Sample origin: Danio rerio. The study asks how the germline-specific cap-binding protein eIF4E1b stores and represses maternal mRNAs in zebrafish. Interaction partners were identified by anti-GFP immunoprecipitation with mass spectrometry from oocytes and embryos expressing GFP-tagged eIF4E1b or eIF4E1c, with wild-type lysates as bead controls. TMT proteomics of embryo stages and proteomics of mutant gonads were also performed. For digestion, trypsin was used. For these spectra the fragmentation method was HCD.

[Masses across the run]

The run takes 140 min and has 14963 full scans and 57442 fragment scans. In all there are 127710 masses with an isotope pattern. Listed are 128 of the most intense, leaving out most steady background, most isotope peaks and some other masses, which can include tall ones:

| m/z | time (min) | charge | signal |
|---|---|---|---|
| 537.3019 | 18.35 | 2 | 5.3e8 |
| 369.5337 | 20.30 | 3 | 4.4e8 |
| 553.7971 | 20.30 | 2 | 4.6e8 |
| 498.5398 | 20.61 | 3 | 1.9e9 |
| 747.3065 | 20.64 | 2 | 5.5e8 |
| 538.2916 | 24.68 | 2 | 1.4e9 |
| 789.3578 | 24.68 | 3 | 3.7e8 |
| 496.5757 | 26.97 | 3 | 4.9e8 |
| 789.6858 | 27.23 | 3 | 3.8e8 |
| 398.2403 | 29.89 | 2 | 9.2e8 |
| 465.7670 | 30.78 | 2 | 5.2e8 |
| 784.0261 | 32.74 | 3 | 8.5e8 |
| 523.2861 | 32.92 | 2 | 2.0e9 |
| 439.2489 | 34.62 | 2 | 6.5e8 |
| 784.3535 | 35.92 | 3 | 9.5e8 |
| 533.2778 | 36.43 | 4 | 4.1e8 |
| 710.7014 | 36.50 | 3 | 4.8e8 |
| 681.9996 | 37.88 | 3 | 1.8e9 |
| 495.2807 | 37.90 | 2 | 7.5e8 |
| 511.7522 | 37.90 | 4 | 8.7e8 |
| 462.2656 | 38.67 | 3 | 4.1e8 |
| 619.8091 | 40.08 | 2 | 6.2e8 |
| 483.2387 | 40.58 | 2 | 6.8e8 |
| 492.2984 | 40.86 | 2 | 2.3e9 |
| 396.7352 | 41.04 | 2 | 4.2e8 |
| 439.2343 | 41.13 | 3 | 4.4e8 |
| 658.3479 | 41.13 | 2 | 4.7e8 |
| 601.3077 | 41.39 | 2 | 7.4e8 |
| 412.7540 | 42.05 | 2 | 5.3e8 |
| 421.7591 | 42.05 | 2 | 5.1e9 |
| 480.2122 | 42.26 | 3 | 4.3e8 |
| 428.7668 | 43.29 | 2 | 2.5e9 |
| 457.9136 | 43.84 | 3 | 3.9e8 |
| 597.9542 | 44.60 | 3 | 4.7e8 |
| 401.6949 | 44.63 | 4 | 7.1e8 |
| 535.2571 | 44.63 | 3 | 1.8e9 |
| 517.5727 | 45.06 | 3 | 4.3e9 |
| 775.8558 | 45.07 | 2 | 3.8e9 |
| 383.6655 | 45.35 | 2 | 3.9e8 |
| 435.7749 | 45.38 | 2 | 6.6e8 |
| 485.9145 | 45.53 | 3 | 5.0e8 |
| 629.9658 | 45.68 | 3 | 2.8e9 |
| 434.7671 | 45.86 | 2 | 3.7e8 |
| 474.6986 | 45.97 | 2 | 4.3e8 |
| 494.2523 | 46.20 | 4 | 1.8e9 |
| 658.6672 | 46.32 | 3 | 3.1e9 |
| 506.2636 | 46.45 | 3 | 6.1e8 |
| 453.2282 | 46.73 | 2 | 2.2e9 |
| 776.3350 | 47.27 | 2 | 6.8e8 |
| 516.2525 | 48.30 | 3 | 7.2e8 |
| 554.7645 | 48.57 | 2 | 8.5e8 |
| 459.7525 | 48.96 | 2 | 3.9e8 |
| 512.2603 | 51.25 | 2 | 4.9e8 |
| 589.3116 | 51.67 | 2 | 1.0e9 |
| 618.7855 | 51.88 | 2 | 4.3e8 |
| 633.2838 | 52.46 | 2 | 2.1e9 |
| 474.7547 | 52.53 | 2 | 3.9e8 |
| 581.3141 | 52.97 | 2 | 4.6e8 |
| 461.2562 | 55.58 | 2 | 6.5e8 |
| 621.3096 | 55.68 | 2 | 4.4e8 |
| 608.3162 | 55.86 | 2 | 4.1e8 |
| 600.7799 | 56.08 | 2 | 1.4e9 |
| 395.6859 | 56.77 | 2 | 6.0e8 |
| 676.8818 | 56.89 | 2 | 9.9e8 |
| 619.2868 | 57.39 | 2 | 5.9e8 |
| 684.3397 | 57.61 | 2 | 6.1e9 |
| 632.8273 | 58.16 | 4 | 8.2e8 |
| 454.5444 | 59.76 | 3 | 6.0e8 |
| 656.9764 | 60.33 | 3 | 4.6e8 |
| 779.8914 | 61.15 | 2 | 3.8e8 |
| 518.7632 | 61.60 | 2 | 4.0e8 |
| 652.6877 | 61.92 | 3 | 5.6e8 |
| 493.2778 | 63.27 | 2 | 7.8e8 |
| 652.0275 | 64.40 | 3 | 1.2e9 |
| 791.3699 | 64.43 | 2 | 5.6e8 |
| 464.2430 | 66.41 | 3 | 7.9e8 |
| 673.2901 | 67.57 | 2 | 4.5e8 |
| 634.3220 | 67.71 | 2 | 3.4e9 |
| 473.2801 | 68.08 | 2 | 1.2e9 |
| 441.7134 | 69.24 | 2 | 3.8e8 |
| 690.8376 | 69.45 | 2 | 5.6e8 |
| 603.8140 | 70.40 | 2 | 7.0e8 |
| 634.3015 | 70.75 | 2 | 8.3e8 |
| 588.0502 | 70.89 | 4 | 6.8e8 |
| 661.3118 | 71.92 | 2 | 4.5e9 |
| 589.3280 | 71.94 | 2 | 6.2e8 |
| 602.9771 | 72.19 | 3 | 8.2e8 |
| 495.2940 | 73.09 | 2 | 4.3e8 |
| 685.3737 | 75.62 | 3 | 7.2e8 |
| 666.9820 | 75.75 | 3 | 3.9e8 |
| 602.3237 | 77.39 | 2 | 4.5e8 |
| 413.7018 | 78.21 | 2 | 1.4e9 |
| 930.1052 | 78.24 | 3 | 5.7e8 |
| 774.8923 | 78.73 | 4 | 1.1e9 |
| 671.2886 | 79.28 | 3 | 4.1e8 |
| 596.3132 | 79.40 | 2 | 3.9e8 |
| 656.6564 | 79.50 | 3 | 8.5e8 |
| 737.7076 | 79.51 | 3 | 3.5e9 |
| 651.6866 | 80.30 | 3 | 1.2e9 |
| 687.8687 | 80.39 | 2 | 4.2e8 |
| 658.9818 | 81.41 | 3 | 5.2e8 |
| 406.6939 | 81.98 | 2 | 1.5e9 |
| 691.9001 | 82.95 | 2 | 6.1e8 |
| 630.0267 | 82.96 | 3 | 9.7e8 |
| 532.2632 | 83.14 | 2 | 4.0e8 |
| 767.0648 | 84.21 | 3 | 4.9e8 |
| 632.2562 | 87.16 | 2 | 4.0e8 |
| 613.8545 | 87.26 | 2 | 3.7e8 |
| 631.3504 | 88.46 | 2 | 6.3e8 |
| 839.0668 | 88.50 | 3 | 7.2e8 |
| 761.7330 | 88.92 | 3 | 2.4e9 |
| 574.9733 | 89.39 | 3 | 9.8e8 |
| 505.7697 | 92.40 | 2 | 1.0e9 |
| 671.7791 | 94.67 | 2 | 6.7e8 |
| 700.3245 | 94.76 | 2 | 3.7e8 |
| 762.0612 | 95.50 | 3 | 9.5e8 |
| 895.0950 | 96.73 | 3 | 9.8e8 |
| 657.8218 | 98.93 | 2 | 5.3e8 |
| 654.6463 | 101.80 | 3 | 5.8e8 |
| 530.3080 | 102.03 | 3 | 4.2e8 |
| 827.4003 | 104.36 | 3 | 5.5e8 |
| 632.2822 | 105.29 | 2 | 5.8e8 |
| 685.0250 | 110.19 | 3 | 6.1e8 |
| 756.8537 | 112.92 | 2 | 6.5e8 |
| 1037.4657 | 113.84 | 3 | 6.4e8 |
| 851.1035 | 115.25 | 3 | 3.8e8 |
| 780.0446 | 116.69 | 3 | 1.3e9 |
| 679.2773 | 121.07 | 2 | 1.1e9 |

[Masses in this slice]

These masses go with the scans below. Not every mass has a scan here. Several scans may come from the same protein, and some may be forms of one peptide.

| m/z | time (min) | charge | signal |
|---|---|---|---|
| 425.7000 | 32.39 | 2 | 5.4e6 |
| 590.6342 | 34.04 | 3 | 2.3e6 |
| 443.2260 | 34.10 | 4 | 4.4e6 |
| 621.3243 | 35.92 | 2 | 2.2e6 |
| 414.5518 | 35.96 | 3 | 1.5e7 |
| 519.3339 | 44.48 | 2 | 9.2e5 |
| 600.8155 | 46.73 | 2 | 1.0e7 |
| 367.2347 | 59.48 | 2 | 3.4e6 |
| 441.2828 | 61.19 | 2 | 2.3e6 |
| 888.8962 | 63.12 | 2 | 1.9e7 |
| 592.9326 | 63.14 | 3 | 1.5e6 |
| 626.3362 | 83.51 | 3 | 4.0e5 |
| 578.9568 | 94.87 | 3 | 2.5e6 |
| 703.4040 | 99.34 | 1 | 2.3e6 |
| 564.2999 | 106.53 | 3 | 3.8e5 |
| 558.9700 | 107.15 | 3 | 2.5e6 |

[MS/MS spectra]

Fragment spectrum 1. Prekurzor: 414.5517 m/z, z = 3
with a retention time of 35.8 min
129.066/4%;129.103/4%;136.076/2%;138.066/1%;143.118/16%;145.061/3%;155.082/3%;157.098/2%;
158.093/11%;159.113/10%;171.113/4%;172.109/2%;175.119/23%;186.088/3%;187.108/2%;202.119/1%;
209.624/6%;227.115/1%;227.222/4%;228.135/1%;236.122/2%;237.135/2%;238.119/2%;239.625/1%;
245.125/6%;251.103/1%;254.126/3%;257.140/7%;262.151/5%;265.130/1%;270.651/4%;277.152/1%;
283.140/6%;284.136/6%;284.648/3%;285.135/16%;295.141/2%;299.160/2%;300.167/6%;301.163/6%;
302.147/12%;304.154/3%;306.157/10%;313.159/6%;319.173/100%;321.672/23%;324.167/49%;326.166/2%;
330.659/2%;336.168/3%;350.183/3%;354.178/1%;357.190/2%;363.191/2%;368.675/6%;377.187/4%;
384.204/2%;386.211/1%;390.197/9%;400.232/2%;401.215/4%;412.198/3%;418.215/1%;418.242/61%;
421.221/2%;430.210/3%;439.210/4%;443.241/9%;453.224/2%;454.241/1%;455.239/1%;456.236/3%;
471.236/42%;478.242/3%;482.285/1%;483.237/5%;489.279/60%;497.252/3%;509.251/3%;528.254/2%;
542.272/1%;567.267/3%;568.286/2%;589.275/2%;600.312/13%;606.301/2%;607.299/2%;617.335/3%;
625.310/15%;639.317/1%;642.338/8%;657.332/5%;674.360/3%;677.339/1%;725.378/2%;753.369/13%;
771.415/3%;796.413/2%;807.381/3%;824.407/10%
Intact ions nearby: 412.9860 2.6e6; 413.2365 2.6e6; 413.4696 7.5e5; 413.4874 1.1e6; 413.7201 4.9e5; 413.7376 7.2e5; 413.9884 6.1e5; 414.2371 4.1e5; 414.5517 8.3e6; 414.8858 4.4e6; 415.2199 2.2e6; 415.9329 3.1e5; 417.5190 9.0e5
Peaks accounted for: [(129.103, "VG-CO internal"), (143.118, "AV-CO internal"), (145.061, "GS internal"), (155.082, "PG internal"), (157.098, "VG internal"), (158.093, "y1-NH3"), (159.113, "a2"), (171.113, "AV internal"), (175.119, "y1"), (186.088, "GQ internal"), (187.108, "b2"), (209.624, "y4++"), (227.115, "b4-H2O++"), (228.135, "AVG internal"), (236.122, "b4++"), (237.135, "VH internal"), (245.125, "y2-NH3"), (257.140, "HF-CO internal"), (262.151, "y2"), (283.140, "PGQ internal"), (284.648, "b5++"), (285.135, "HF internal"), (300.167, "y6-H2O++"), (301.163, "y3-H2O"), (302.147, "y3-NH3"), (304.154, "b6-H2O++"), (306.157, "b3-H2O"), (313.159, "b6++"), (319.173, "y3"), (324.167, "b3"), (354.178, "PGQA internal"), (368.675, "b7-NH3++"), (377.187, "b7++"), (384.204, "VHF internal"), (386.211, "y8++"), (400.232, "y4-H2O"), (401.215, "y4-NH3"), (418.242, "y4"), (430.210, "FPGQ internal"), (439.210, "HFPG internal"), (443.241, "a4"), (453.224, "b4-H2O"), (471.236, "b4"), (489.279, "y5"), (568.286, "b5"), (600.312, "y6-NH3"), (607.299, "b6-H2O"), (617.335, "y6"), (625.310, "b6"), (657.332, "y7-NH3"), (674.360, "y7"), (725.378, "a7"), (753.369, "b7"), (771.415, "y8"), (796.413, "a8"), (807.381, "b8-NH3"), (824.407, "b8")]
Top candidate: SVHFPGQAVGSR - 0.99
From: Glutamine--fructose-6-phosphate aminotransferase [isomerizing] 1 isoform X1 (gfpt1, A0AC58G7W6)

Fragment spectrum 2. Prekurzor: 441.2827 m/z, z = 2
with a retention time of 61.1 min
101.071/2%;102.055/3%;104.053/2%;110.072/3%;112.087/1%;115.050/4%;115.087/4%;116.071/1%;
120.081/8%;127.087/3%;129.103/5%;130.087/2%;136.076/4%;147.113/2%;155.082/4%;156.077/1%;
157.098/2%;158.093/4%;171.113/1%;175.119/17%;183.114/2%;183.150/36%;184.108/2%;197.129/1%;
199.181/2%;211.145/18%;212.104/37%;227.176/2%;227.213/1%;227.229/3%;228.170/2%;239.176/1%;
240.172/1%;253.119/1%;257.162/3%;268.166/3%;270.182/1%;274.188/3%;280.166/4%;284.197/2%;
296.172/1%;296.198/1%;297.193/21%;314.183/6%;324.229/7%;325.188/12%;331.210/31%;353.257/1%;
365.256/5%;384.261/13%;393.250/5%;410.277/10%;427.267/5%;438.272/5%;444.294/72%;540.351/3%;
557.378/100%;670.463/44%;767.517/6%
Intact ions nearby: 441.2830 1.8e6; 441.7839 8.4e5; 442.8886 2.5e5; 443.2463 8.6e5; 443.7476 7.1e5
Peaks accounted for: [(112.087, "imm. R-NH3"), (115.050, "b2"), (127.087, "GP-CO internal"), (129.103, "GV-CO internal"), (155.082, "GP internal"), (157.098, "GV internal"), (158.093, "y1-NH3"), (171.113, "IG internal"), (175.119, "y1"), (183.150, "PL-CO internal"), (184.108, "a3"), (199.181, "LL-CO internal"), (211.145, "PL internal"), (212.104, "b3"), (227.176, "LL internal"), (257.162, "y2-NH3"), (268.166, "GPL internal"), (270.182, "IGV internal"), (274.188, "y2"), (284.197, "LIG internal"), (297.193, "a4"), (314.183, "y3-NH3"), (324.229, "PLL internal"), (325.188, "b4"), (331.210, "y3"), (384.261, "y7++"), (410.277, "a5"), (427.267, "y4-NH3"), (438.272, "b5"), (444.294, "y4"), (540.351, "y5-NH3"), (557.378, "y5"), (670.463, "y6"), (767.517, "y7")]
Top candidate: GGPLLIGVR - 0.99
From: Glutamine--fructose-6-phosphate aminotransferase [isomerizing] 1 isoform X1 (gfpt1, A0AC58G7W6)

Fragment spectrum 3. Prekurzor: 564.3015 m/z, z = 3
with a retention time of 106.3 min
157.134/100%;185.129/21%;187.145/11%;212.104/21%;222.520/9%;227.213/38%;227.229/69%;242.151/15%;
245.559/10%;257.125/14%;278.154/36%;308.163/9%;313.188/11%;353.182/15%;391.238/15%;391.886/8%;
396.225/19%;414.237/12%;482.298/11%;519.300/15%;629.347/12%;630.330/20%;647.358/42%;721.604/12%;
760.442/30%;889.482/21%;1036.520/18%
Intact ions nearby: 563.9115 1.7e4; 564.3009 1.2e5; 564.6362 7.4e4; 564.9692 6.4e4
Peaks accounted for: [(157.134, "a2"), (185.129, "b2"), (242.151, "IQ internal"), (257.125, "QQ internal"), (278.154, "y2"), (313.188, "b3"), (391.238, "y3"), (396.225, "b4-H2O"), (414.237, "b4"), (519.300, "y4"), (630.330, "y5-NH3"), (647.358, "y5"), (760.442, "y6"), (889.482, "y7"), (1036.520, "y8")]
Top candidate: AIQTLQM[Oxidation]ELQQIMK - 0.99
From: Glutamine--fructose-6-phosphate aminotransferase [isomerizing] 1 isoform X1 (gfpt1, A0AC58G7W6)

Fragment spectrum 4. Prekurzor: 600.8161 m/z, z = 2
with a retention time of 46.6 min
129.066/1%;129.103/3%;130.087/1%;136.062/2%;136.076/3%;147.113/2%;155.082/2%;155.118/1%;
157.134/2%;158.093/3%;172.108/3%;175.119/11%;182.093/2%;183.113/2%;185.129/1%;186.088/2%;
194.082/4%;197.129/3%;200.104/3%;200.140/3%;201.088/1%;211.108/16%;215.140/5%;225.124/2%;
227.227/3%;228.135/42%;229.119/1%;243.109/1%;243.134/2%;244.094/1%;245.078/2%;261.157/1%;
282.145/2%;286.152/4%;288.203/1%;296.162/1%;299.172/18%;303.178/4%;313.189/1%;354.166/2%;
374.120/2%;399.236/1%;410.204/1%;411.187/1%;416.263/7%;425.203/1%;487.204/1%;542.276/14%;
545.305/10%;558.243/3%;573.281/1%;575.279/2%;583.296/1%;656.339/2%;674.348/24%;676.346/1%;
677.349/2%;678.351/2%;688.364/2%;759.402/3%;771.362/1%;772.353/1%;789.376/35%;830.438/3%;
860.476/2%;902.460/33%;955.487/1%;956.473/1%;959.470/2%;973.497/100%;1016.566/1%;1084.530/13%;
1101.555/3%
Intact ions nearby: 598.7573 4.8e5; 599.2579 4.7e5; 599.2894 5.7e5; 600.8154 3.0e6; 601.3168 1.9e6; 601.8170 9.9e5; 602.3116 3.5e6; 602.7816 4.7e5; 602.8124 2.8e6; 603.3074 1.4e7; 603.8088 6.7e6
Peaks accounted for: [(157.134, "AL-CO internal"), (158.093, "y1-NH3"), (172.108, "QA-CO internal"), (175.119, "y1"), (185.129, "AL internal"), (200.104, "QA internal"), (200.140, "a2"), (211.108, "b2-NH3"), (215.140, "EI-CO internal"), (225.124, "EI-H2O internal"), (228.135, "b2"), (229.119, "LD internal"), (243.134, "EI internal"), (245.078, "DE internal"), (282.145, "b3-NH3"), (286.152, "y2-NH3"), (299.172, "b3"), (303.178, "y2"), (313.189, "QAL internal"), (374.120, "DEE internal"), (399.236, "y3-NH3"), (416.263, "y3"), (487.204, "LDEE internal"), (542.276, "y9-H2O++"), (545.305, "y4"), (656.339, "y5-H2O"), (674.348, "y5"), (771.362, "y6-H2O"), (772.353, "y6-NH3"), (789.376, "y6"), (902.460, "y7"), (955.487, "y8-H2O"), (956.473, "y8-NH3"), (973.497, "y8"), (1084.530, "y9-NH3"), (1101.555, "y9")]
Top candidate: VQALDEEIQR - 0.99
From: Glutamine--fructose-6-phosphate aminotransferase [isomerizing] 1 isoform X1 (gfpt1, A0AC58G7W6)

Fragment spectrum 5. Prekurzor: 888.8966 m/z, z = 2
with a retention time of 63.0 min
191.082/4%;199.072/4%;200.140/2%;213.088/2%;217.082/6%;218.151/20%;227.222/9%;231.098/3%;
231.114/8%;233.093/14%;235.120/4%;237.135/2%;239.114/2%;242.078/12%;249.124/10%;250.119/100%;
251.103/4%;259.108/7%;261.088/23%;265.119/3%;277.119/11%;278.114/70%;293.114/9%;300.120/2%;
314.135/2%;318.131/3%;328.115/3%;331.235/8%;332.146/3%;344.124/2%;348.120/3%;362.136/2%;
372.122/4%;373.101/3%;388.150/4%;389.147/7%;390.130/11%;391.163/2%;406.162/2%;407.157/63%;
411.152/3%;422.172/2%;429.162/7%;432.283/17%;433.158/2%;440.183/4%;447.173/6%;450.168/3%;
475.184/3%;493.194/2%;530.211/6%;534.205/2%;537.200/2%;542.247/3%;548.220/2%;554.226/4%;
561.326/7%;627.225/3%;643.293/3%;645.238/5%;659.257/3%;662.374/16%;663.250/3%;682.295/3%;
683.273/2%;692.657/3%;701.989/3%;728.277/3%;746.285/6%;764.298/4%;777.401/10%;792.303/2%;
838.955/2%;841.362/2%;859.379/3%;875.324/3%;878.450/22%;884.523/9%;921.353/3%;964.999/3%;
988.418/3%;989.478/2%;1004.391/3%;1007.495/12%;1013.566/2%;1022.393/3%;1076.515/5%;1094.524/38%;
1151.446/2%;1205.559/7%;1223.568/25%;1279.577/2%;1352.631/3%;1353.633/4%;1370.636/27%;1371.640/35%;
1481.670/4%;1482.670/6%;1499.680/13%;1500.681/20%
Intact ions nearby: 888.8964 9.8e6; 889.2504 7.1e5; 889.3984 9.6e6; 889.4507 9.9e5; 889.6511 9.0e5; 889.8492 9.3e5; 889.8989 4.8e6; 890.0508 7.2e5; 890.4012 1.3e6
Peaks accounted for: [(199.072, "ES-H2O internal"), (200.140, "y2-H2O"), (213.088, "ET-H2O internal"), (217.082, "ES internal"), (218.151, "y2"), (231.098, "ET internal"), (249.124, "EF-CO internal"), (250.119, "a2"), (259.108, "EF-H2O internal"), (261.088, "b2-NH3"), (265.119, "YE-CO internal"), (277.119, "EF internal"), (278.114, "b2"), (293.114, "YE internal"), (300.120, "SET-H2O internal"), (314.135, "TET-H2O internal"), (318.131, "SET internal"), (331.235, "y3"), (332.146, "TET internal"), (388.150, "EFE-H2O internal"), (389.147, "b3-H2O"), (390.130, "b3-NH3"), (406.162, "EFE internal"), (407.157, "b3"), (422.172, "YEF-H2O internal"), (432.283, "y4"), (433.158, "SETD internal"), (440.183, "YEF internal"), (447.173, "ESET internal"), (493.194, "EFES internal"), (537.200, "b4-NH3"), (554.226, "b4"), (561.326, "y5"), (662.374, "y6"), (683.273, "b5"), (777.401, "y7"), (878.450, "y8"), (989.478, "y9-H2O"), (1007.495, "y9"), (1076.515, "y10-H2O"), (1094.524, "y10"), (1205.559, "y11-H2O"), (1223.568, "y11"), (1352.631, "y12-H2O"), (1353.633, "y12-H2O M+1"), (1370.636, "y12"), (1371.640, "y12 M+1"), (1481.670, "y13-H2O"), (1482.670, "y13-H2O M+1"), (1499.680, "y13"), (1500.681, "y13 M+1")]
Top candidate: NYEFESETDTETIAK - 0.99
From: Glutamine--fructose-6-phosphate aminotransferase [isomerizing] 1 isoform X1 (gfpt1, A0AC58G7W6)

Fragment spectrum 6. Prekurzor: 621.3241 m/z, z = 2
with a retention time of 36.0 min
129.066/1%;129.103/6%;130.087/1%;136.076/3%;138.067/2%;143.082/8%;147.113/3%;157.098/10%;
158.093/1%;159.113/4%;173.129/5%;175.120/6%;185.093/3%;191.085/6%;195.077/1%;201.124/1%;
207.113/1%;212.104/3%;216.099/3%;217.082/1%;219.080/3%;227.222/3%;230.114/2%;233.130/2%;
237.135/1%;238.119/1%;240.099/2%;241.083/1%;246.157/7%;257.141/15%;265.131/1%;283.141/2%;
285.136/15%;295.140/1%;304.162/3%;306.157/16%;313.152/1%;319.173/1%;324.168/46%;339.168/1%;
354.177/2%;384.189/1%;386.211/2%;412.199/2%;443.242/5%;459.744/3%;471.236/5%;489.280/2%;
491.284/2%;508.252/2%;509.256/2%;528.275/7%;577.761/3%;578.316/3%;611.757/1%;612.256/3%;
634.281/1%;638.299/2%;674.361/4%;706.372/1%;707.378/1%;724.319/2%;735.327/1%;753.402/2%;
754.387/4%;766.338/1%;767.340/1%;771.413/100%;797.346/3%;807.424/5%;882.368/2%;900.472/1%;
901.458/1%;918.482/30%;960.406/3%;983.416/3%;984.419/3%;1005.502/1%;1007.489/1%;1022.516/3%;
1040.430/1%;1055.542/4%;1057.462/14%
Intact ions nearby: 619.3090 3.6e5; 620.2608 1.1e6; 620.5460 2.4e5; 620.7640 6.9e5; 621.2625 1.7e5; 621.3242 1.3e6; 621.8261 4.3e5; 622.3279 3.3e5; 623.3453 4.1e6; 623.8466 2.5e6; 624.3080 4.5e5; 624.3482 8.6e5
Same neutral mass as scan 1, in a different charge state and at about the same time. Recurring here: that scan's b3, b4, y1, y3, y5, y7, y8 and y8++.
Peaks accounted for: [(129.103, "VG-CO internal"), (157.098, "VG internal"), (158.093, "y1-NH3"), (159.113, "a2"), (175.120, "y1"), (237.135, "VH internal"), (257.141, "HF-CO internal"), (283.141, "PGQ internal"), (285.136, "HF internal"), (306.157, "b3-H2O"), (319.173, "y3"), (324.168, "b3"), (354.177, "PGQA internal"), (386.211, "y8++"), (443.242, "a4"), (459.744, "y9++"), (471.236, "b4"), (489.280, "y5"), (528.275, "y10++"), (674.361, "y7"), (753.402, "y8-H2O"), (754.387, "y8-NH3"), (771.413, "y8"), (900.472, "y9-H2O"), (901.458, "y9-NH3"), (918.482, "y9"), (1055.542, "y10")]
Top candidate: SVHFPGQAVGSR - 0.99
From: Glutamine--fructose-6-phosphate aminotransferase [isomerizing] 1 isoform X1 (gfpt1, A0AC58G7W6)

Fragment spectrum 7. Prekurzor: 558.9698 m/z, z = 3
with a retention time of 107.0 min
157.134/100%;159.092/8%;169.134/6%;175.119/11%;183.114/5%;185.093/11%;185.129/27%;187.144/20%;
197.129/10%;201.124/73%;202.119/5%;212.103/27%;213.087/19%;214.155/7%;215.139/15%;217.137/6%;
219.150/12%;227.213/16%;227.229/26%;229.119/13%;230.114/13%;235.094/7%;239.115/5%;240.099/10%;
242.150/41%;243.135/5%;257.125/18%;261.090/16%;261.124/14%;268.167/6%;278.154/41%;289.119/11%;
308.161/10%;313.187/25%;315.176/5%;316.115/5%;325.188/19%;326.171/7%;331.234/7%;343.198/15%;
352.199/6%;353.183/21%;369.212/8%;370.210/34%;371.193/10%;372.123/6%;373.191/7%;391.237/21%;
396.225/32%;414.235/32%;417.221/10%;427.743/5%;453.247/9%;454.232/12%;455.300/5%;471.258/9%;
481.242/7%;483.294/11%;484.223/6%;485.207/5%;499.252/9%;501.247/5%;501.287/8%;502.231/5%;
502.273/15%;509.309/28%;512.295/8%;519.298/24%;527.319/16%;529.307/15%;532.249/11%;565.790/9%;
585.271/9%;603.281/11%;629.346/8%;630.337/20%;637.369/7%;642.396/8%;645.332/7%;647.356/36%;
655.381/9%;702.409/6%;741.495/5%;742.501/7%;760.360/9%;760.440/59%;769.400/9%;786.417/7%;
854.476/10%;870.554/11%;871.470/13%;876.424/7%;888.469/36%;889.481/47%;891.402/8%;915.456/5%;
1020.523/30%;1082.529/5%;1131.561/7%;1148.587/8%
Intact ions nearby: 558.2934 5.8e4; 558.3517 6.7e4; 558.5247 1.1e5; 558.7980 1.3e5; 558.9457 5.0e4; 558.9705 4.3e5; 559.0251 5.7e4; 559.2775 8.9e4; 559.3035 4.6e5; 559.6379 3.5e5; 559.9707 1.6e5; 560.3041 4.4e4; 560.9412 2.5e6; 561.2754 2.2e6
Compared with scan 3, the neutral mass is about 16.00 Da lighter. Shared peaks include that scan's b3, b4, y2, y3, y4, y5, y6 and y7. Moved by the same mass: scan 3's y8 to 1020.523.
Peaks accounted for: [(157.134, "a2"), (185.129, "b2"), (187.144, "TL-CO internal"), (197.129, "TL-H2O internal"), (202.119, "QT-CO internal"), (212.103, "QT-H2O internal"), (214.155, "IQ-CO internal"), (215.139, "TL internal"), (230.114, "QT internal"), (242.150, "IQ internal"), (243.135, "EL internal"), (257.125, "QQ internal"), (261.090, "ME internal"), (261.124, "y2-NH3"), (278.154, "y2"), (313.187, "b3"), (325.188, "IQT-H2O internal"), (343.198, "IQT internal"), (353.183, "ELQ-H2O internal"), (370.210, "LQQ internal"), (371.193, "ELQ internal"), (373.191, "LQM internal"), (391.237, "y3"), (396.225, "b4-H2O"), (414.235, "b4"), (471.258, "QTLQ internal"), (483.294, "LQQI internal"), (499.252, "ELQQ internal"), (501.247, "QQIM internal"), (501.287, "y4-H2O"), (502.231, "LQME internal"), (502.273, "y4-NH3"), (509.309, "b5-H2O"), (519.298, "y4"), (527.319, "b5"), (565.790, "y9-H2O++"), (637.369, "b6-H2O"), (647.356, "y5"), (655.381, "b6"), (760.440, "y6"), (769.400, "b7-NH3"), (786.417, "b7"), (871.470, "y7-H2O"), (889.481, "y7"), (915.456, "b8"), (1020.523, "y8"), (1131.561, "y9-NH3"), (1148.587, "y9")]
Top candidate: AIQTLQMELQQIMK - 0.99
From: Glutamine--fructose-6-phosphate aminotransferase [isomerizing] 1 isoform X1 (gfpt1, A0AC58G7W6)

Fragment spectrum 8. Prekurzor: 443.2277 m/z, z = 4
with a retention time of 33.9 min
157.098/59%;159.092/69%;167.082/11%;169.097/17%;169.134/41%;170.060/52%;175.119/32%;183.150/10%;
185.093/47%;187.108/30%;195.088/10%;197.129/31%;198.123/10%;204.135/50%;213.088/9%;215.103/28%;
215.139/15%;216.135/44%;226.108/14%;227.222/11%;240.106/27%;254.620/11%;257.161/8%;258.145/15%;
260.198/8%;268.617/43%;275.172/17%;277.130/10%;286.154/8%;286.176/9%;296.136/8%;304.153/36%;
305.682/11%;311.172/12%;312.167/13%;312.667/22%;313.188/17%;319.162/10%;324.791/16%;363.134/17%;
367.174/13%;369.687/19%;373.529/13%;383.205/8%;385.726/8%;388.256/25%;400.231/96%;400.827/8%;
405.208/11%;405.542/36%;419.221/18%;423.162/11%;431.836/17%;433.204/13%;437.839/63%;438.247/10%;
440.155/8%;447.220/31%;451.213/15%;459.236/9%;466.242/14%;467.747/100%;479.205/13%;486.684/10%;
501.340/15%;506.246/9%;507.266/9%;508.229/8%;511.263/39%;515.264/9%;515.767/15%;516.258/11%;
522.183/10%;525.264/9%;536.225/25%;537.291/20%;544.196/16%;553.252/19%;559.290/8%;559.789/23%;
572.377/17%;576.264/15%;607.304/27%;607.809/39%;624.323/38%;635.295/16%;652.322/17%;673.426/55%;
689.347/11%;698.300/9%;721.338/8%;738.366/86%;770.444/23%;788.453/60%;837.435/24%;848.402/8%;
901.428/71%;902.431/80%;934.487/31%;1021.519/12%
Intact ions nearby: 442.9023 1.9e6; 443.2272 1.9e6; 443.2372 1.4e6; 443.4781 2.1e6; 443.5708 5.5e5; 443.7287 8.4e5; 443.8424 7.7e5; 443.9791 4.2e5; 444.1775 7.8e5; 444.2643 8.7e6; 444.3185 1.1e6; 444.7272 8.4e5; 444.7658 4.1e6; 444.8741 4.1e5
Peaks accounted for: [(159.092, "imm. W"), (175.119, "y1"), (277.130, "b5++"), (286.154, "y2-NH3"), (296.136, "THG internal"), (304.153, "y5-NH3++"), (311.172, "PVN internal"), (312.167, "y8+++"), (312.667, "y5++"), (367.174, "ATHG internal"), (369.687, "y6++"), (373.529, "y10+++"), (383.205, "y3-NH3"), (400.231, "y3"), (419.221, "y7++"), (459.236, "y8-NH3++"), (467.747, "y8++"), (511.263, "y9++"), (537.291, "y4"), (553.252, "b5"), (559.789, "y10++"), (624.323, "y5"), (652.322, "b6"), (721.338, "y6-NH3"), (738.366, "y6"), (837.435, "y7"), (934.487, "y8"), (1021.519, "y9")]
Top candidate: WATHGVPSPVNSHPQR - 0.99
From: Glutamine--fructose-6-phosphate aminotransferase [isomerizing] 1 isoform X1 (gfpt1, A0AC58G7W6)
Another precursor seems to contribute: LPSKPDIEGADGK [z=3] - y2 204.135, y3 319.162, y5 447.220, y6 576.264, y7 689.347, y9 901.428

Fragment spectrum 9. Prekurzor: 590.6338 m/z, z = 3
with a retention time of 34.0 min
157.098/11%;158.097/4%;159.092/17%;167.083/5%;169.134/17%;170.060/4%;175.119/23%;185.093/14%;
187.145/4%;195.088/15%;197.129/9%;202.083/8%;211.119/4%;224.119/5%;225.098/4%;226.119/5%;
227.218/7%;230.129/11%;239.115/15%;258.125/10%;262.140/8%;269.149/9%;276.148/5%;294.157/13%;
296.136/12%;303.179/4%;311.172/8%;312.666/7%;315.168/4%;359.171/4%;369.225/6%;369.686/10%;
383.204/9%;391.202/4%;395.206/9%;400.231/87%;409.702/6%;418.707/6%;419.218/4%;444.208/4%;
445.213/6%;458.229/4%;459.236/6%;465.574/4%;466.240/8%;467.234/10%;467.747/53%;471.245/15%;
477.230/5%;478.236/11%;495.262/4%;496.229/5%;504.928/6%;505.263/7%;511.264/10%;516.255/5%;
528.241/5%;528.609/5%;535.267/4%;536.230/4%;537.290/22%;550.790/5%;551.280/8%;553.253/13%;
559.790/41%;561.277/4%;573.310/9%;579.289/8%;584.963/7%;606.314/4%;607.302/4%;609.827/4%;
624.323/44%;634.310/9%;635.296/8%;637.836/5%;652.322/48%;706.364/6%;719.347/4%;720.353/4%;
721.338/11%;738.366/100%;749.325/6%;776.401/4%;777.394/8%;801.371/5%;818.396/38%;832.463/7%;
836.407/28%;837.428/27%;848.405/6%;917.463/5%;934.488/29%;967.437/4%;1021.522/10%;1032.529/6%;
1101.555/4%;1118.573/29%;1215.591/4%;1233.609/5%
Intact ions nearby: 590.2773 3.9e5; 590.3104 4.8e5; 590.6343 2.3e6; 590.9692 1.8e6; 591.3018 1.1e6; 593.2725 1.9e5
The same neutral mass as scan 8, at another charge and at about the same time. Recurring here: that scan's y6++, y7, y7++, y8, y8++, y9, y9++ and y10++.
Peaks accounted for: [(157.098, "GV internal"), (159.092, "imm. W"), (167.083, "PS-H2O internal"), (169.134, "VP-CO internal"), (175.119, "y1"), (185.093, "PS internal"), (195.088, "HG internal"), (197.129, "VP internal"), (202.083, "NS internal"), (211.119, "TH-CO internal"), (225.098, "SH internal"), (226.119, "PQ internal"), (230.129, "a2"), (239.115, "TH internal"), (258.125, "b2"), (269.149, "y4++"), (294.157, "HGV internal"), (296.136, "THG internal"), (303.179, "y2"), (311.172, "PVN internal"), (312.666, "y5++"), (359.171, "b3"), (369.686, "y6++"), (383.204, "y3-NH3"), (395.206, "THGV internal"), (400.231, "y3"), (409.702, "b8-H2O++"), (418.707, "b8++"), (419.218, "y7++"), (458.229, "b9-H2O++"), (459.236, "y8-NH3++"), (467.234, "b9++"), (467.747, "y8++"), (471.245, "y13+++"), (496.229, "b4"), (504.928, "y14+++"), (505.263, "y14+++ M+1"), (511.264, "y9++"), (528.609, "y15+++"), (535.267, "PVNSH internal"), (537.290, "y4"), (550.790, "y10-H2O++"), (551.280, "y10-NH3++"), (553.253, "b5"), (559.790, "y10++"), (584.963, "prec-NH3+++"), (606.314, "y5-H2O"), (607.302, "y5-NH3"), (624.323, "y5"), (634.310, "b6-H2O"), (637.836, "y12++"), (652.322, "b6"), (706.364, "y13++"), (720.353, "y6-H2O"), (721.338, "y6-NH3"), (738.366, "y6"), (818.396, "b8-H2O"), (836.407, "b8"), (837.428, "y7"), (917.463, "y8-NH3"), (934.488, "y8"), (1021.522, "y9"), (1032.529, "b10"), (1101.555, "y10-NH3"), (1118.573, "y10"), (1215.591, "b12-H2O"), (1233.609, "b12")]
Top candidate: WATHGVPSPVNSHPQR - 0.99
From: Glutamine--fructose-6-phosphate aminotransferase [isomerizing] 1 isoform X1 (gfpt1, A0AC58G7W6)

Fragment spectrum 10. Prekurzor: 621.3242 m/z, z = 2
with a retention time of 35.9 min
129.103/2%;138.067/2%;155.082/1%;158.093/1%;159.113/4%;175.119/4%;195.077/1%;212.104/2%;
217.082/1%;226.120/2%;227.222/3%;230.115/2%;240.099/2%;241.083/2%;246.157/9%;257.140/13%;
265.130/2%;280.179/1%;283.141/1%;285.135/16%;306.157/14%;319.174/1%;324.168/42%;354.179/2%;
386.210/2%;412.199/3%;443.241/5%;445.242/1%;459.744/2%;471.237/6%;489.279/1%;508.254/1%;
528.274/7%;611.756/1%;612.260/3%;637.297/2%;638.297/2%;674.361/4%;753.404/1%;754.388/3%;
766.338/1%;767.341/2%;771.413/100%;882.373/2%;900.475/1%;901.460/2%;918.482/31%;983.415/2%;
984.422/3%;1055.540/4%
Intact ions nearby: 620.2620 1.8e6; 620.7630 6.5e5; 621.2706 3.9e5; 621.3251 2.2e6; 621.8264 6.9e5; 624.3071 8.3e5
Same precursor as scan 6 and at about the same time. Recurring here: that scan's y5, y7, y8, y8++, y9, y9++, y10 and y10++.
Peaks accounted for: [(155.082, "PG internal"), (158.093, "y1-NH3"), (159.113, "a2"), (175.119, "y1"), (257.140, "HF-CO internal"), (283.141, "PGQ internal"), (285.135, "HF internal"), (306.157, "b3-H2O"), (319.174, "y3"), (324.168, "b3"), (354.179, "PGQA internal"), (386.210, "y8++"), (443.241, "a4"), (459.744, "y9++"), (471.237, "b4"), (489.279, "y5"), (528.274, "y10++"), (674.361, "y7"), (753.404, "y8-H2O"), (754.388, "y8-NH3"), (771.413, "y8"), (900.475, "y9-H2O"), (901.460, "y9-NH3"), (918.482, "y9"), (1055.540, "y10")]
Top candidate: SVHFPGQAVGSR - 0.99
From: Glutamine--fructose-6-phosphate aminotransferase [isomerizing] 1 isoform X1 (gfpt1, A0AC58G7W6)

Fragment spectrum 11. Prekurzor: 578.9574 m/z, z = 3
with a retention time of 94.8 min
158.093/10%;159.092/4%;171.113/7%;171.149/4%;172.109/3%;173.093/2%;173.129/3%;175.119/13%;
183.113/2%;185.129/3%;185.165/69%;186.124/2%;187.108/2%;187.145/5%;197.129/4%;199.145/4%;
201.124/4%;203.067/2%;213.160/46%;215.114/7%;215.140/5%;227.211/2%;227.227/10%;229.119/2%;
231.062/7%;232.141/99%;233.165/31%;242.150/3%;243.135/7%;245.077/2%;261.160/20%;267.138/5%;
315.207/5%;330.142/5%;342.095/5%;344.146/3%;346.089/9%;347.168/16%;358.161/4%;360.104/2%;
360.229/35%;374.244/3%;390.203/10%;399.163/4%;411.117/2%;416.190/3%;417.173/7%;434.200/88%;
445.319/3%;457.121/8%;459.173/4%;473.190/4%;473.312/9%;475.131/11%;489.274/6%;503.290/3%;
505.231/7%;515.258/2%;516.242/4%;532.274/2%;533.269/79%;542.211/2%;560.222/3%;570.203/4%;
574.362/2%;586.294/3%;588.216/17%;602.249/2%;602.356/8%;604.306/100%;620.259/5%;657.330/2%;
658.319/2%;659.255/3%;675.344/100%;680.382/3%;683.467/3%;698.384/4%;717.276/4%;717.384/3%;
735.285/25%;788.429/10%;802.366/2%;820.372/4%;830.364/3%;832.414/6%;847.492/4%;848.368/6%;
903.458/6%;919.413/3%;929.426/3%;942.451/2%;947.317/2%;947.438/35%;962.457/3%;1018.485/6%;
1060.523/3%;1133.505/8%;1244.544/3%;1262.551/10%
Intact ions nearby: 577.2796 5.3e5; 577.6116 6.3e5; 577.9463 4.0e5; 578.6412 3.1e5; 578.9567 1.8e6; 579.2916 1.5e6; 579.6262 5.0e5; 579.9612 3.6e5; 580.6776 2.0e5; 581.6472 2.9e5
Peaks accounted for: [(158.093, "y1-NH3"), (171.113, "AV internal"), (175.119, "y1"), (185.129, "IA internal"), (185.165, "a2"), (187.108, "VS internal"), (201.124, "DI-CO internal"), (203.067, "SD internal"), (213.160, "b2"), (215.114, "y2-NH3"), (215.140, "LE-CO internal"), (229.119, "DI internal"), (231.062, "DD internal"), (232.141, "y2"), (233.165, "IF-CO internal"), (242.150, "AAV internal"), (243.135, "LE internal"), (245.077, "ED internal"), (261.160, "IF internal"), (267.138, "y5++"), (330.142, "y3-NH3"), (342.095, "EDD-H2O internal"), (344.146, "DDI internal"), (346.089, "DDD internal"), (347.168, "y3"), (358.161, "LED internal"), (360.104, "EDD internal"), (360.229, "b3"), (374.244, "IFL internal"), (390.203, "FLE internal"), (416.190, "y4-H2O"), (417.173, "y4-NH3"), (434.200, "y4"), (445.319, "a4"), (459.173, "DDDI internal"), (473.190, "LEDD internal"), (473.312, "b4"), (475.131, "EDDD internal"), (503.290, "IFLE internal"), (505.231, "FLED internal"), (515.258, "y5-H2O"), (516.242, "y5-NH3"), (533.269, "y5"), (574.362, "a5"), (586.294, "y6-H2O"), (602.356, "b5"), (604.306, "y6"), (657.330, "y7-H2O"), (658.319, "y7-NH3"), (675.344, "y7"), (717.384, "b6"), (788.429, "y8"), (832.414, "b7"), (903.458, "y9"), (929.426, "b8-H2O"), (947.438, "b8"), (1018.485, "y10"), (1060.523, "b9"), (1133.505, "y11"), (1244.544, "y12-H2O"), (1262.551, "y12")]
Top candidate: VIFLEDDDIAAVSDGR - 0.99
From: Glutamine--fructose-6-phosphate aminotransferase [isomerizing] 1 isoform X1 (gfpt1, A0AC58G7W6)

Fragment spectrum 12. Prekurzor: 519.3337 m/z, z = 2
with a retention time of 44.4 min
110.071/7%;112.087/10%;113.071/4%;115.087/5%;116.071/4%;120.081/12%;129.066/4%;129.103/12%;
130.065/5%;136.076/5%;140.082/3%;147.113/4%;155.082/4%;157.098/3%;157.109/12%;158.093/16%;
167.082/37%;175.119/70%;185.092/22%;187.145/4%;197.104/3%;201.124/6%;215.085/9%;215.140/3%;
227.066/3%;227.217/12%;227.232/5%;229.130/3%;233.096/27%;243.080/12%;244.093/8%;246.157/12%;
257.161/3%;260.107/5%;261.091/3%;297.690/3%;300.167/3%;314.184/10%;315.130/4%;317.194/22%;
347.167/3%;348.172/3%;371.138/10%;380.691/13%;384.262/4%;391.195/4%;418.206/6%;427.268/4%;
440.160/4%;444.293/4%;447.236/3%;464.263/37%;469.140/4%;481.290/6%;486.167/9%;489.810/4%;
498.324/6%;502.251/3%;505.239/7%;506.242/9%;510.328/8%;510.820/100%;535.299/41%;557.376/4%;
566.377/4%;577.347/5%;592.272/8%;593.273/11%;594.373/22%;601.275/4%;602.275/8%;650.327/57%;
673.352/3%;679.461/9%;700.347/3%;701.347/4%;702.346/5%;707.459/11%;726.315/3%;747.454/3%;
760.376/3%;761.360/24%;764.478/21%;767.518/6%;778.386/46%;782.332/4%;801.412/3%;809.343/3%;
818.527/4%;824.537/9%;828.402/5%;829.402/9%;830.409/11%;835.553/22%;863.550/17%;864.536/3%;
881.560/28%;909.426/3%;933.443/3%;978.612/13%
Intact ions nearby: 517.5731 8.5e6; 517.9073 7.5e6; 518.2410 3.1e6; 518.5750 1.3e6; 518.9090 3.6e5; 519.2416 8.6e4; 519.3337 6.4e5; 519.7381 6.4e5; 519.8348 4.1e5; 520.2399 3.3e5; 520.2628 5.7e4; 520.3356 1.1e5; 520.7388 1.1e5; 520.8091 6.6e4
Relative to scan 2, this peptide measures about 156.10 Da heavier. The peaks in common include scan 2's y1, y4, y5, y7 and y7++. Moved by the same mass: scan 2's b4 to 481.290 (b5 here), b5 to 594.373 (b6 here).
Peaks accounted for: [(112.087, "imm. R-NH3"), (157.109, "y1-H2O"), (158.093, "y1-NH3"), (175.119, "y1"), (197.104, "b2-NH3"), (257.161, "y2-NH3"), (297.690, "b6++"), (314.184, "y3-NH3"), (384.262, "y7++"), (427.268, "y4-NH3"), (444.293, "y4"), (464.263, "b5-NH3"), (481.290, "b5"), (510.328, "prec-H2O++"), (510.820, "prec-NH3++"), (557.376, "y5"), (566.377, "a6"), (577.347, "b6-NH3"), (594.373, "b6"), (679.461, "a7"), (707.459, "b7"), (747.454, "b8-NH3"), (764.478, "b8"), (767.518, "y7"), (824.537, "y8"), (835.553, "a9"), (863.550, "b9"), (864.536, "y9-NH3"), (881.560, "y9")]
Top candidate: RGGPLLIGVR - 0.99
From: Glutamine--fructose-6-phosphate aminotransferase [isomerizing] 1 isoform X1 (gfpt1, A0AC58G7W6)

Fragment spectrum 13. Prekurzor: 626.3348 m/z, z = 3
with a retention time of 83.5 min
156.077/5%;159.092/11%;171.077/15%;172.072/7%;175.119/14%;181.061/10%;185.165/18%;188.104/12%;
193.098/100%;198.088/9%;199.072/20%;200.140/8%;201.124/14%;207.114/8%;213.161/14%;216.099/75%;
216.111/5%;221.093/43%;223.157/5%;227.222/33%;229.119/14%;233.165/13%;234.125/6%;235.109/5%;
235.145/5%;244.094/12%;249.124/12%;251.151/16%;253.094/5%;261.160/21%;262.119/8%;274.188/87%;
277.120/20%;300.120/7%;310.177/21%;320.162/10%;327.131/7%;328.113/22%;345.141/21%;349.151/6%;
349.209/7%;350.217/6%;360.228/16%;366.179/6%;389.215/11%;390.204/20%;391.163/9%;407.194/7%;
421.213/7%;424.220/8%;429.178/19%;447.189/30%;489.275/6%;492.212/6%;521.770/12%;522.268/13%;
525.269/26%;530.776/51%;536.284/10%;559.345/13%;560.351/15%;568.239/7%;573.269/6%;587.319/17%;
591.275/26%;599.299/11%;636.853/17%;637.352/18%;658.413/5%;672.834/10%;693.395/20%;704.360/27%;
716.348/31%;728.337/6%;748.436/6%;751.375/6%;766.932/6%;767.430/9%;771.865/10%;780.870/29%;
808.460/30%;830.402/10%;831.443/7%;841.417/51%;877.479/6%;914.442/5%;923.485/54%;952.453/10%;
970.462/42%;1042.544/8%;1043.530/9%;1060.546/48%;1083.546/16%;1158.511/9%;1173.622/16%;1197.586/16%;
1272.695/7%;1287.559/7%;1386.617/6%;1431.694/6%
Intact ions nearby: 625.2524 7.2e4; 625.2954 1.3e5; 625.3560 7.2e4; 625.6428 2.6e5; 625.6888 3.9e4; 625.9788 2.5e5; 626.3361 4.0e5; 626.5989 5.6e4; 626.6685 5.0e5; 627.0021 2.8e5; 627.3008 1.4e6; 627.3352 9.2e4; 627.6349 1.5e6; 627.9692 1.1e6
Peaks accounted for: [(188.104, "a2"), (198.088, "b2-H2O"), (199.072, "b2-NH3"), (216.099, "b2"), (310.177, "y2"), (327.131, "b3-H2O"), (328.113, "b3-NH3"), (345.141, "b3"), (350.217, "VIH internal"), (360.228, "FIV internal"), (366.179, "IHN[Deamidated] internal"), (390.204, "EFI internal"), (391.163, "NEF internal"), (407.194, "y3-NH3"), (424.220, "y3"), (489.275, "EFIV internal"), (492.212, "b4"), (521.770, "y9-H2O++"), (522.268, "y9-NH3++"), (525.269, "y4"), (530.776, "y9++"), (587.319, "y10++"), (636.853, "y11++"), (637.352, "y11++ M+1"), (693.395, "y12++"), (704.360, "b6"), (766.932, "y13++"), (767.430, "y13++ M+1"), (808.460, "y7"), (831.443, "y14++"), (923.485, "y8"), (1042.544, "y9-H2O"), (1060.546, "y9"), (1173.622, "y10"), (1272.695, "y11")]
Top candidate: TNEFIVIHN[Deamidated]GIITNYK - 0.99
From: Glutamine--fructose-6-phosphate aminotransferase [isomerizing] 1 isoform X1 (gfpt1, A0AC58G7W6)

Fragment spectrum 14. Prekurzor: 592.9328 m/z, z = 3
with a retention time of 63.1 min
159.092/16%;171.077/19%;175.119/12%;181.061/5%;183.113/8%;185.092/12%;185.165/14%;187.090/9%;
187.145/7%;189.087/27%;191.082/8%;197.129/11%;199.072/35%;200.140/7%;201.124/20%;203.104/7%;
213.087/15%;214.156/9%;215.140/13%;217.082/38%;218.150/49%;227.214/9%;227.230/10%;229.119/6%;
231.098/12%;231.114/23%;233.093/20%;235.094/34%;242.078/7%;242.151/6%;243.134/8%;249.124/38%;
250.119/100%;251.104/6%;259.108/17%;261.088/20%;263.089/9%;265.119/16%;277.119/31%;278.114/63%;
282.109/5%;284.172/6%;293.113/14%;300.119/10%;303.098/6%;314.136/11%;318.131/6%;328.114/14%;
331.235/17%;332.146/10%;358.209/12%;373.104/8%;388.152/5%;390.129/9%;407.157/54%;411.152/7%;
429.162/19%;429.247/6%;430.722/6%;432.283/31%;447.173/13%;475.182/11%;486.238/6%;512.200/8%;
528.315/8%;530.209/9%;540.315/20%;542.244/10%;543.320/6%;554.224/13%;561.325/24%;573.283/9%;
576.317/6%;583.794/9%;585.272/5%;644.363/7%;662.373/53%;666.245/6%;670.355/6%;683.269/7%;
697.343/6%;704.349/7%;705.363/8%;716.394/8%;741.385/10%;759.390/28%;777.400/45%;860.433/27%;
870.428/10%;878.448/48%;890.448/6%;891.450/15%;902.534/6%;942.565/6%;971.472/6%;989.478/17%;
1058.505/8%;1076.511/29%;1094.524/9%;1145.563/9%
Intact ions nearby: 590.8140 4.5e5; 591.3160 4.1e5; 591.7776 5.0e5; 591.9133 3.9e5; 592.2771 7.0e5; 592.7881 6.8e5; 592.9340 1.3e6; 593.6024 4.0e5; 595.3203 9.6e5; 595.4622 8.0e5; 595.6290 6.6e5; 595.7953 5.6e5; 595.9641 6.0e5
The same neutral mass as scan 5, in a different charge state and at about the same time. Recurring here: that scan's y2, y3, y4, y5, y6, y7, y8 and y10.
Peaks accounted for: [(187.145, "TI-CO internal"), (189.087, "ES-CO internal"), (197.129, "TI-H2O internal"), (199.072, "ES-H2O internal"), (200.140, "y2-H2O"), (201.124, "y2-NH3"), (203.104, "ET-CO internal"), (213.087, "ET-H2O internal"), (215.140, "TI internal"), (217.082, "ES internal"), (218.150, "y2"), (231.098, "ET internal"), (249.124, "EF-CO internal"), (250.119, "a2"), (259.108, "EF-H2O internal"), (261.088, "b2-NH3"), (265.119, "YE-CO internal"), (277.119, "EF internal"), (278.114, "b2"), (293.113, "YE internal"), (300.119, "SET-H2O internal"), (314.136, "TET-H2O internal"), (318.131, "SET internal"), (331.235, "y3"), (332.146, "TET internal"), (390.129, "b3-NH3"), (407.157, "b3"), (430.722, "y8-H2O++"), (432.283, "y4"), (447.173, "ESET internal"), (543.320, "y5-H2O"), (554.224, "b4"), (561.325, "y5"), (644.363, "y6-H2O"), (662.373, "y6"), (666.245, "b5-NH3"), (683.269, "b5"), (759.390, "y7-H2O"), (777.400, "y7"), (860.433, "y8-H2O"), (878.448, "y8"), (989.478, "y9-H2O"), (1076.511, "y10-H2O"), (1094.524, "y10")]
Top candidate: NYEFESETDTETIAK - 0.99
From: Glutamine--fructose-6-phosphate aminotransferase [isomerizing] 1 isoform X1 (gfpt1, A0AC58G7W6)

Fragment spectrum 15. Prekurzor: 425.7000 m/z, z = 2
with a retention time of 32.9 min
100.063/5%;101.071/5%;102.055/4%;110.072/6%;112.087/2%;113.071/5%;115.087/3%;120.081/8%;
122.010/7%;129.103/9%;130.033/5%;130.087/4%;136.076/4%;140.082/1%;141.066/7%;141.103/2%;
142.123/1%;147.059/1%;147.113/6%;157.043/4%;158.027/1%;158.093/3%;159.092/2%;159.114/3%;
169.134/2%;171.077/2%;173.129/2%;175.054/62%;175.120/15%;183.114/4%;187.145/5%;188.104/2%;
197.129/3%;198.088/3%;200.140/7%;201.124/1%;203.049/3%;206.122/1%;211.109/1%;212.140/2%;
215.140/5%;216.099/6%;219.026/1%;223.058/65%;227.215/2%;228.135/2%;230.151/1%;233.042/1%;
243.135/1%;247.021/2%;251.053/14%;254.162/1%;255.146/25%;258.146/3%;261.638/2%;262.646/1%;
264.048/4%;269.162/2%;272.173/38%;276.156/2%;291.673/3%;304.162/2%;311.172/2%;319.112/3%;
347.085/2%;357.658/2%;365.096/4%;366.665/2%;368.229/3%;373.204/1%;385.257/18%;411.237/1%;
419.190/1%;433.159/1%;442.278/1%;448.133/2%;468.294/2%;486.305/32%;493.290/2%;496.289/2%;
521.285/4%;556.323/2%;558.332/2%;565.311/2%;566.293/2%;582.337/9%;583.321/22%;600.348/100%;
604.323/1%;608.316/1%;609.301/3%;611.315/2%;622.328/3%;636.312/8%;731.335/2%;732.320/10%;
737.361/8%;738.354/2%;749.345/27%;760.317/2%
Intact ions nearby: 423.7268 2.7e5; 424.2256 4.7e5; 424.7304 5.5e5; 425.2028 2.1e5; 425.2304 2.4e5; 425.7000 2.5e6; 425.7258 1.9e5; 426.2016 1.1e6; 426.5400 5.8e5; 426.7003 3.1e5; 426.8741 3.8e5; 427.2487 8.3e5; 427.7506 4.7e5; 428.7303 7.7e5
Peaks accounted for: [(112.087, "imm. R-NH3"), (158.093, "y1-NH3"), (175.120, "y1"), (187.145, "TL-CO internal"), (188.104, "NT-CO internal"), (197.129, "TL-H2O internal"), (198.088, "NT-H2O internal"), (215.140, "TL internal"), (216.099, "NT internal"), (223.058, "a2"), (233.042, "b2-H2O"), (251.053, "b2"), (254.162, "y2-H2O"), (255.146, "y2-NH3"), (264.048, "C[+45.9877]N internal"), (272.173, "y2"), (291.673, "y5-H2O++"), (347.085, "b3-H2O"), (365.096, "b3"), (366.665, "y6-NH3++"), (368.229, "y3-NH3"), (385.257, "y3"), (448.133, "b4-H2O"), (468.294, "y4-H2O"), (486.305, "y4"), (582.337, "y5-H2O"), (583.321, "y5-NH3"), (600.348, "y5"), (731.335, "y6-H2O"), (732.320, "y6-NH3"), (749.345, "y6")]
Top candidate: TC[+45.9877]NTLPR - 0.90
From: Glutamine--fructose-6-phosphate aminotransferase [isomerizing] 1 isoform X1 (gfpt1, A0AC58G7W6)

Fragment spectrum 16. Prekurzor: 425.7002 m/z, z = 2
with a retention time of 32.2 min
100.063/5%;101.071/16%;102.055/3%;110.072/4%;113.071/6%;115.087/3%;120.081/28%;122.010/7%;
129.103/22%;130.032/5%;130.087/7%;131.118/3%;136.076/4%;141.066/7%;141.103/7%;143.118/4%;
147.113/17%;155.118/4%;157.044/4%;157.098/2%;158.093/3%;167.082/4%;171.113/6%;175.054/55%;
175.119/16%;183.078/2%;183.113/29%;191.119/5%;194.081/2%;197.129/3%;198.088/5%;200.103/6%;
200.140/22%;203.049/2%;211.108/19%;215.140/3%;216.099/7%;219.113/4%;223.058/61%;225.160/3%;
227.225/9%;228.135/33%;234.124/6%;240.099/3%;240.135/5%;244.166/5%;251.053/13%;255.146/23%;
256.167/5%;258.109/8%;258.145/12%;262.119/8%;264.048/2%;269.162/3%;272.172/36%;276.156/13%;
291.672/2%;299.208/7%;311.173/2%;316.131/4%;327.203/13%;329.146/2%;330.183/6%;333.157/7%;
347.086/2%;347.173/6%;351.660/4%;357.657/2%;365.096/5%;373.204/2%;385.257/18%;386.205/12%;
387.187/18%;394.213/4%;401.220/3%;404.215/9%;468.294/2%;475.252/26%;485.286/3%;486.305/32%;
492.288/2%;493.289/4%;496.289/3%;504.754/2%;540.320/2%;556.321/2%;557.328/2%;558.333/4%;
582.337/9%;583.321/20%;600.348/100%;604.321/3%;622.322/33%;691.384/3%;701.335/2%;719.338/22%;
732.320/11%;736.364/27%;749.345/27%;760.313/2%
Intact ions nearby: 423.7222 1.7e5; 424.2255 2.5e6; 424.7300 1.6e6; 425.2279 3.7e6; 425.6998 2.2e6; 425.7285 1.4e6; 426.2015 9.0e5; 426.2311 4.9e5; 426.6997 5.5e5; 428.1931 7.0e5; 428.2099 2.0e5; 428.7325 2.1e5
The same precursor as scan 15. Shared peaks include that scan's b2, b3, y1, y2, y3, y4, y5 and y6.
Peaks accounted for: [(158.093, "y1-NH3"), (175.119, "y1"), (223.058, "a2"), (251.053, "b2"), (255.146, "y2-NH3"), (272.172, "y2"), (291.672, "y5-H2O++"), (347.086, "b3-H2O"), (365.096, "b3"), (385.257, "y3"), (468.294, "y4-H2O"), (486.305, "y4"), (582.337, "y5-H2O"), (583.321, "y5-NH3"), (600.348, "y5"), (732.320, "y6-NH3"), (749.345, "y6")]
Top candidate: TC[+45.9877]NTLPR - 0.90
From: Glutamine--fructose-6-phosphate aminotransferase [isomerizing] 1 isoform X1 (gfpt1, A0AC58G7W6)

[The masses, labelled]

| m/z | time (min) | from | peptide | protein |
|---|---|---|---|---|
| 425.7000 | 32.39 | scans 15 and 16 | TC[+45.9877]NTLPR | gfpt1 |
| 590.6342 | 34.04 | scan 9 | WATHGVPSPVNSHPQR | gfpt1 |
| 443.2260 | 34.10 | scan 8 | WATHGVPSPVNSHPQR | gfpt1 |
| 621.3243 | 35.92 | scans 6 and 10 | SVHFPGQAVGSR | gfpt1 |
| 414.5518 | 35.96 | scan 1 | SVHFPGQAVGSR | gfpt1 |
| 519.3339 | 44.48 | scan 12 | RGGPLLIGVR | gfpt1 |
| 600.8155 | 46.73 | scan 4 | VQALDEEIQR | gfpt1 |
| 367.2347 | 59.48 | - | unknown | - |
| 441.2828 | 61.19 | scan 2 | GGPLLIGVR | gfpt1 |
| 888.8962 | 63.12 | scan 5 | NYEFESETDTETIAK | gfpt1 |
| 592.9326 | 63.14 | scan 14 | NYEFESETDTETIAK | gfpt1 |
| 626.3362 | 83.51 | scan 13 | TNEFIVIHN[Deamidated]GIITNYK | gfpt1 |
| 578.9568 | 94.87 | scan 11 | VIFLEDDDIAAVSDGR | gfpt1 |
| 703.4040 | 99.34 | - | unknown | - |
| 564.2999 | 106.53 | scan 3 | AIQTLQM[Oxidation]ELQQIMK | gfpt1 |
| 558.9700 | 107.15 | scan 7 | AIQTLQMELQQIMK | gfpt1 |

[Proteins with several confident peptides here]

- Scans 1, 2, 3, 4, 5, 6, 7, 8, 9, 10, 11, 12, 13, 14, 15 and 16: 10 peptides of Glutamine--fructose-6-phosphate aminotransferase [isomerizing] 1 isoform X1 (gfpt1, A0AC58G7W6). These scans cover residues 66-75, 96-111, 115-130, 140-154, 191-212, 235-241, 274-289 and 306-319 of its 707 residues.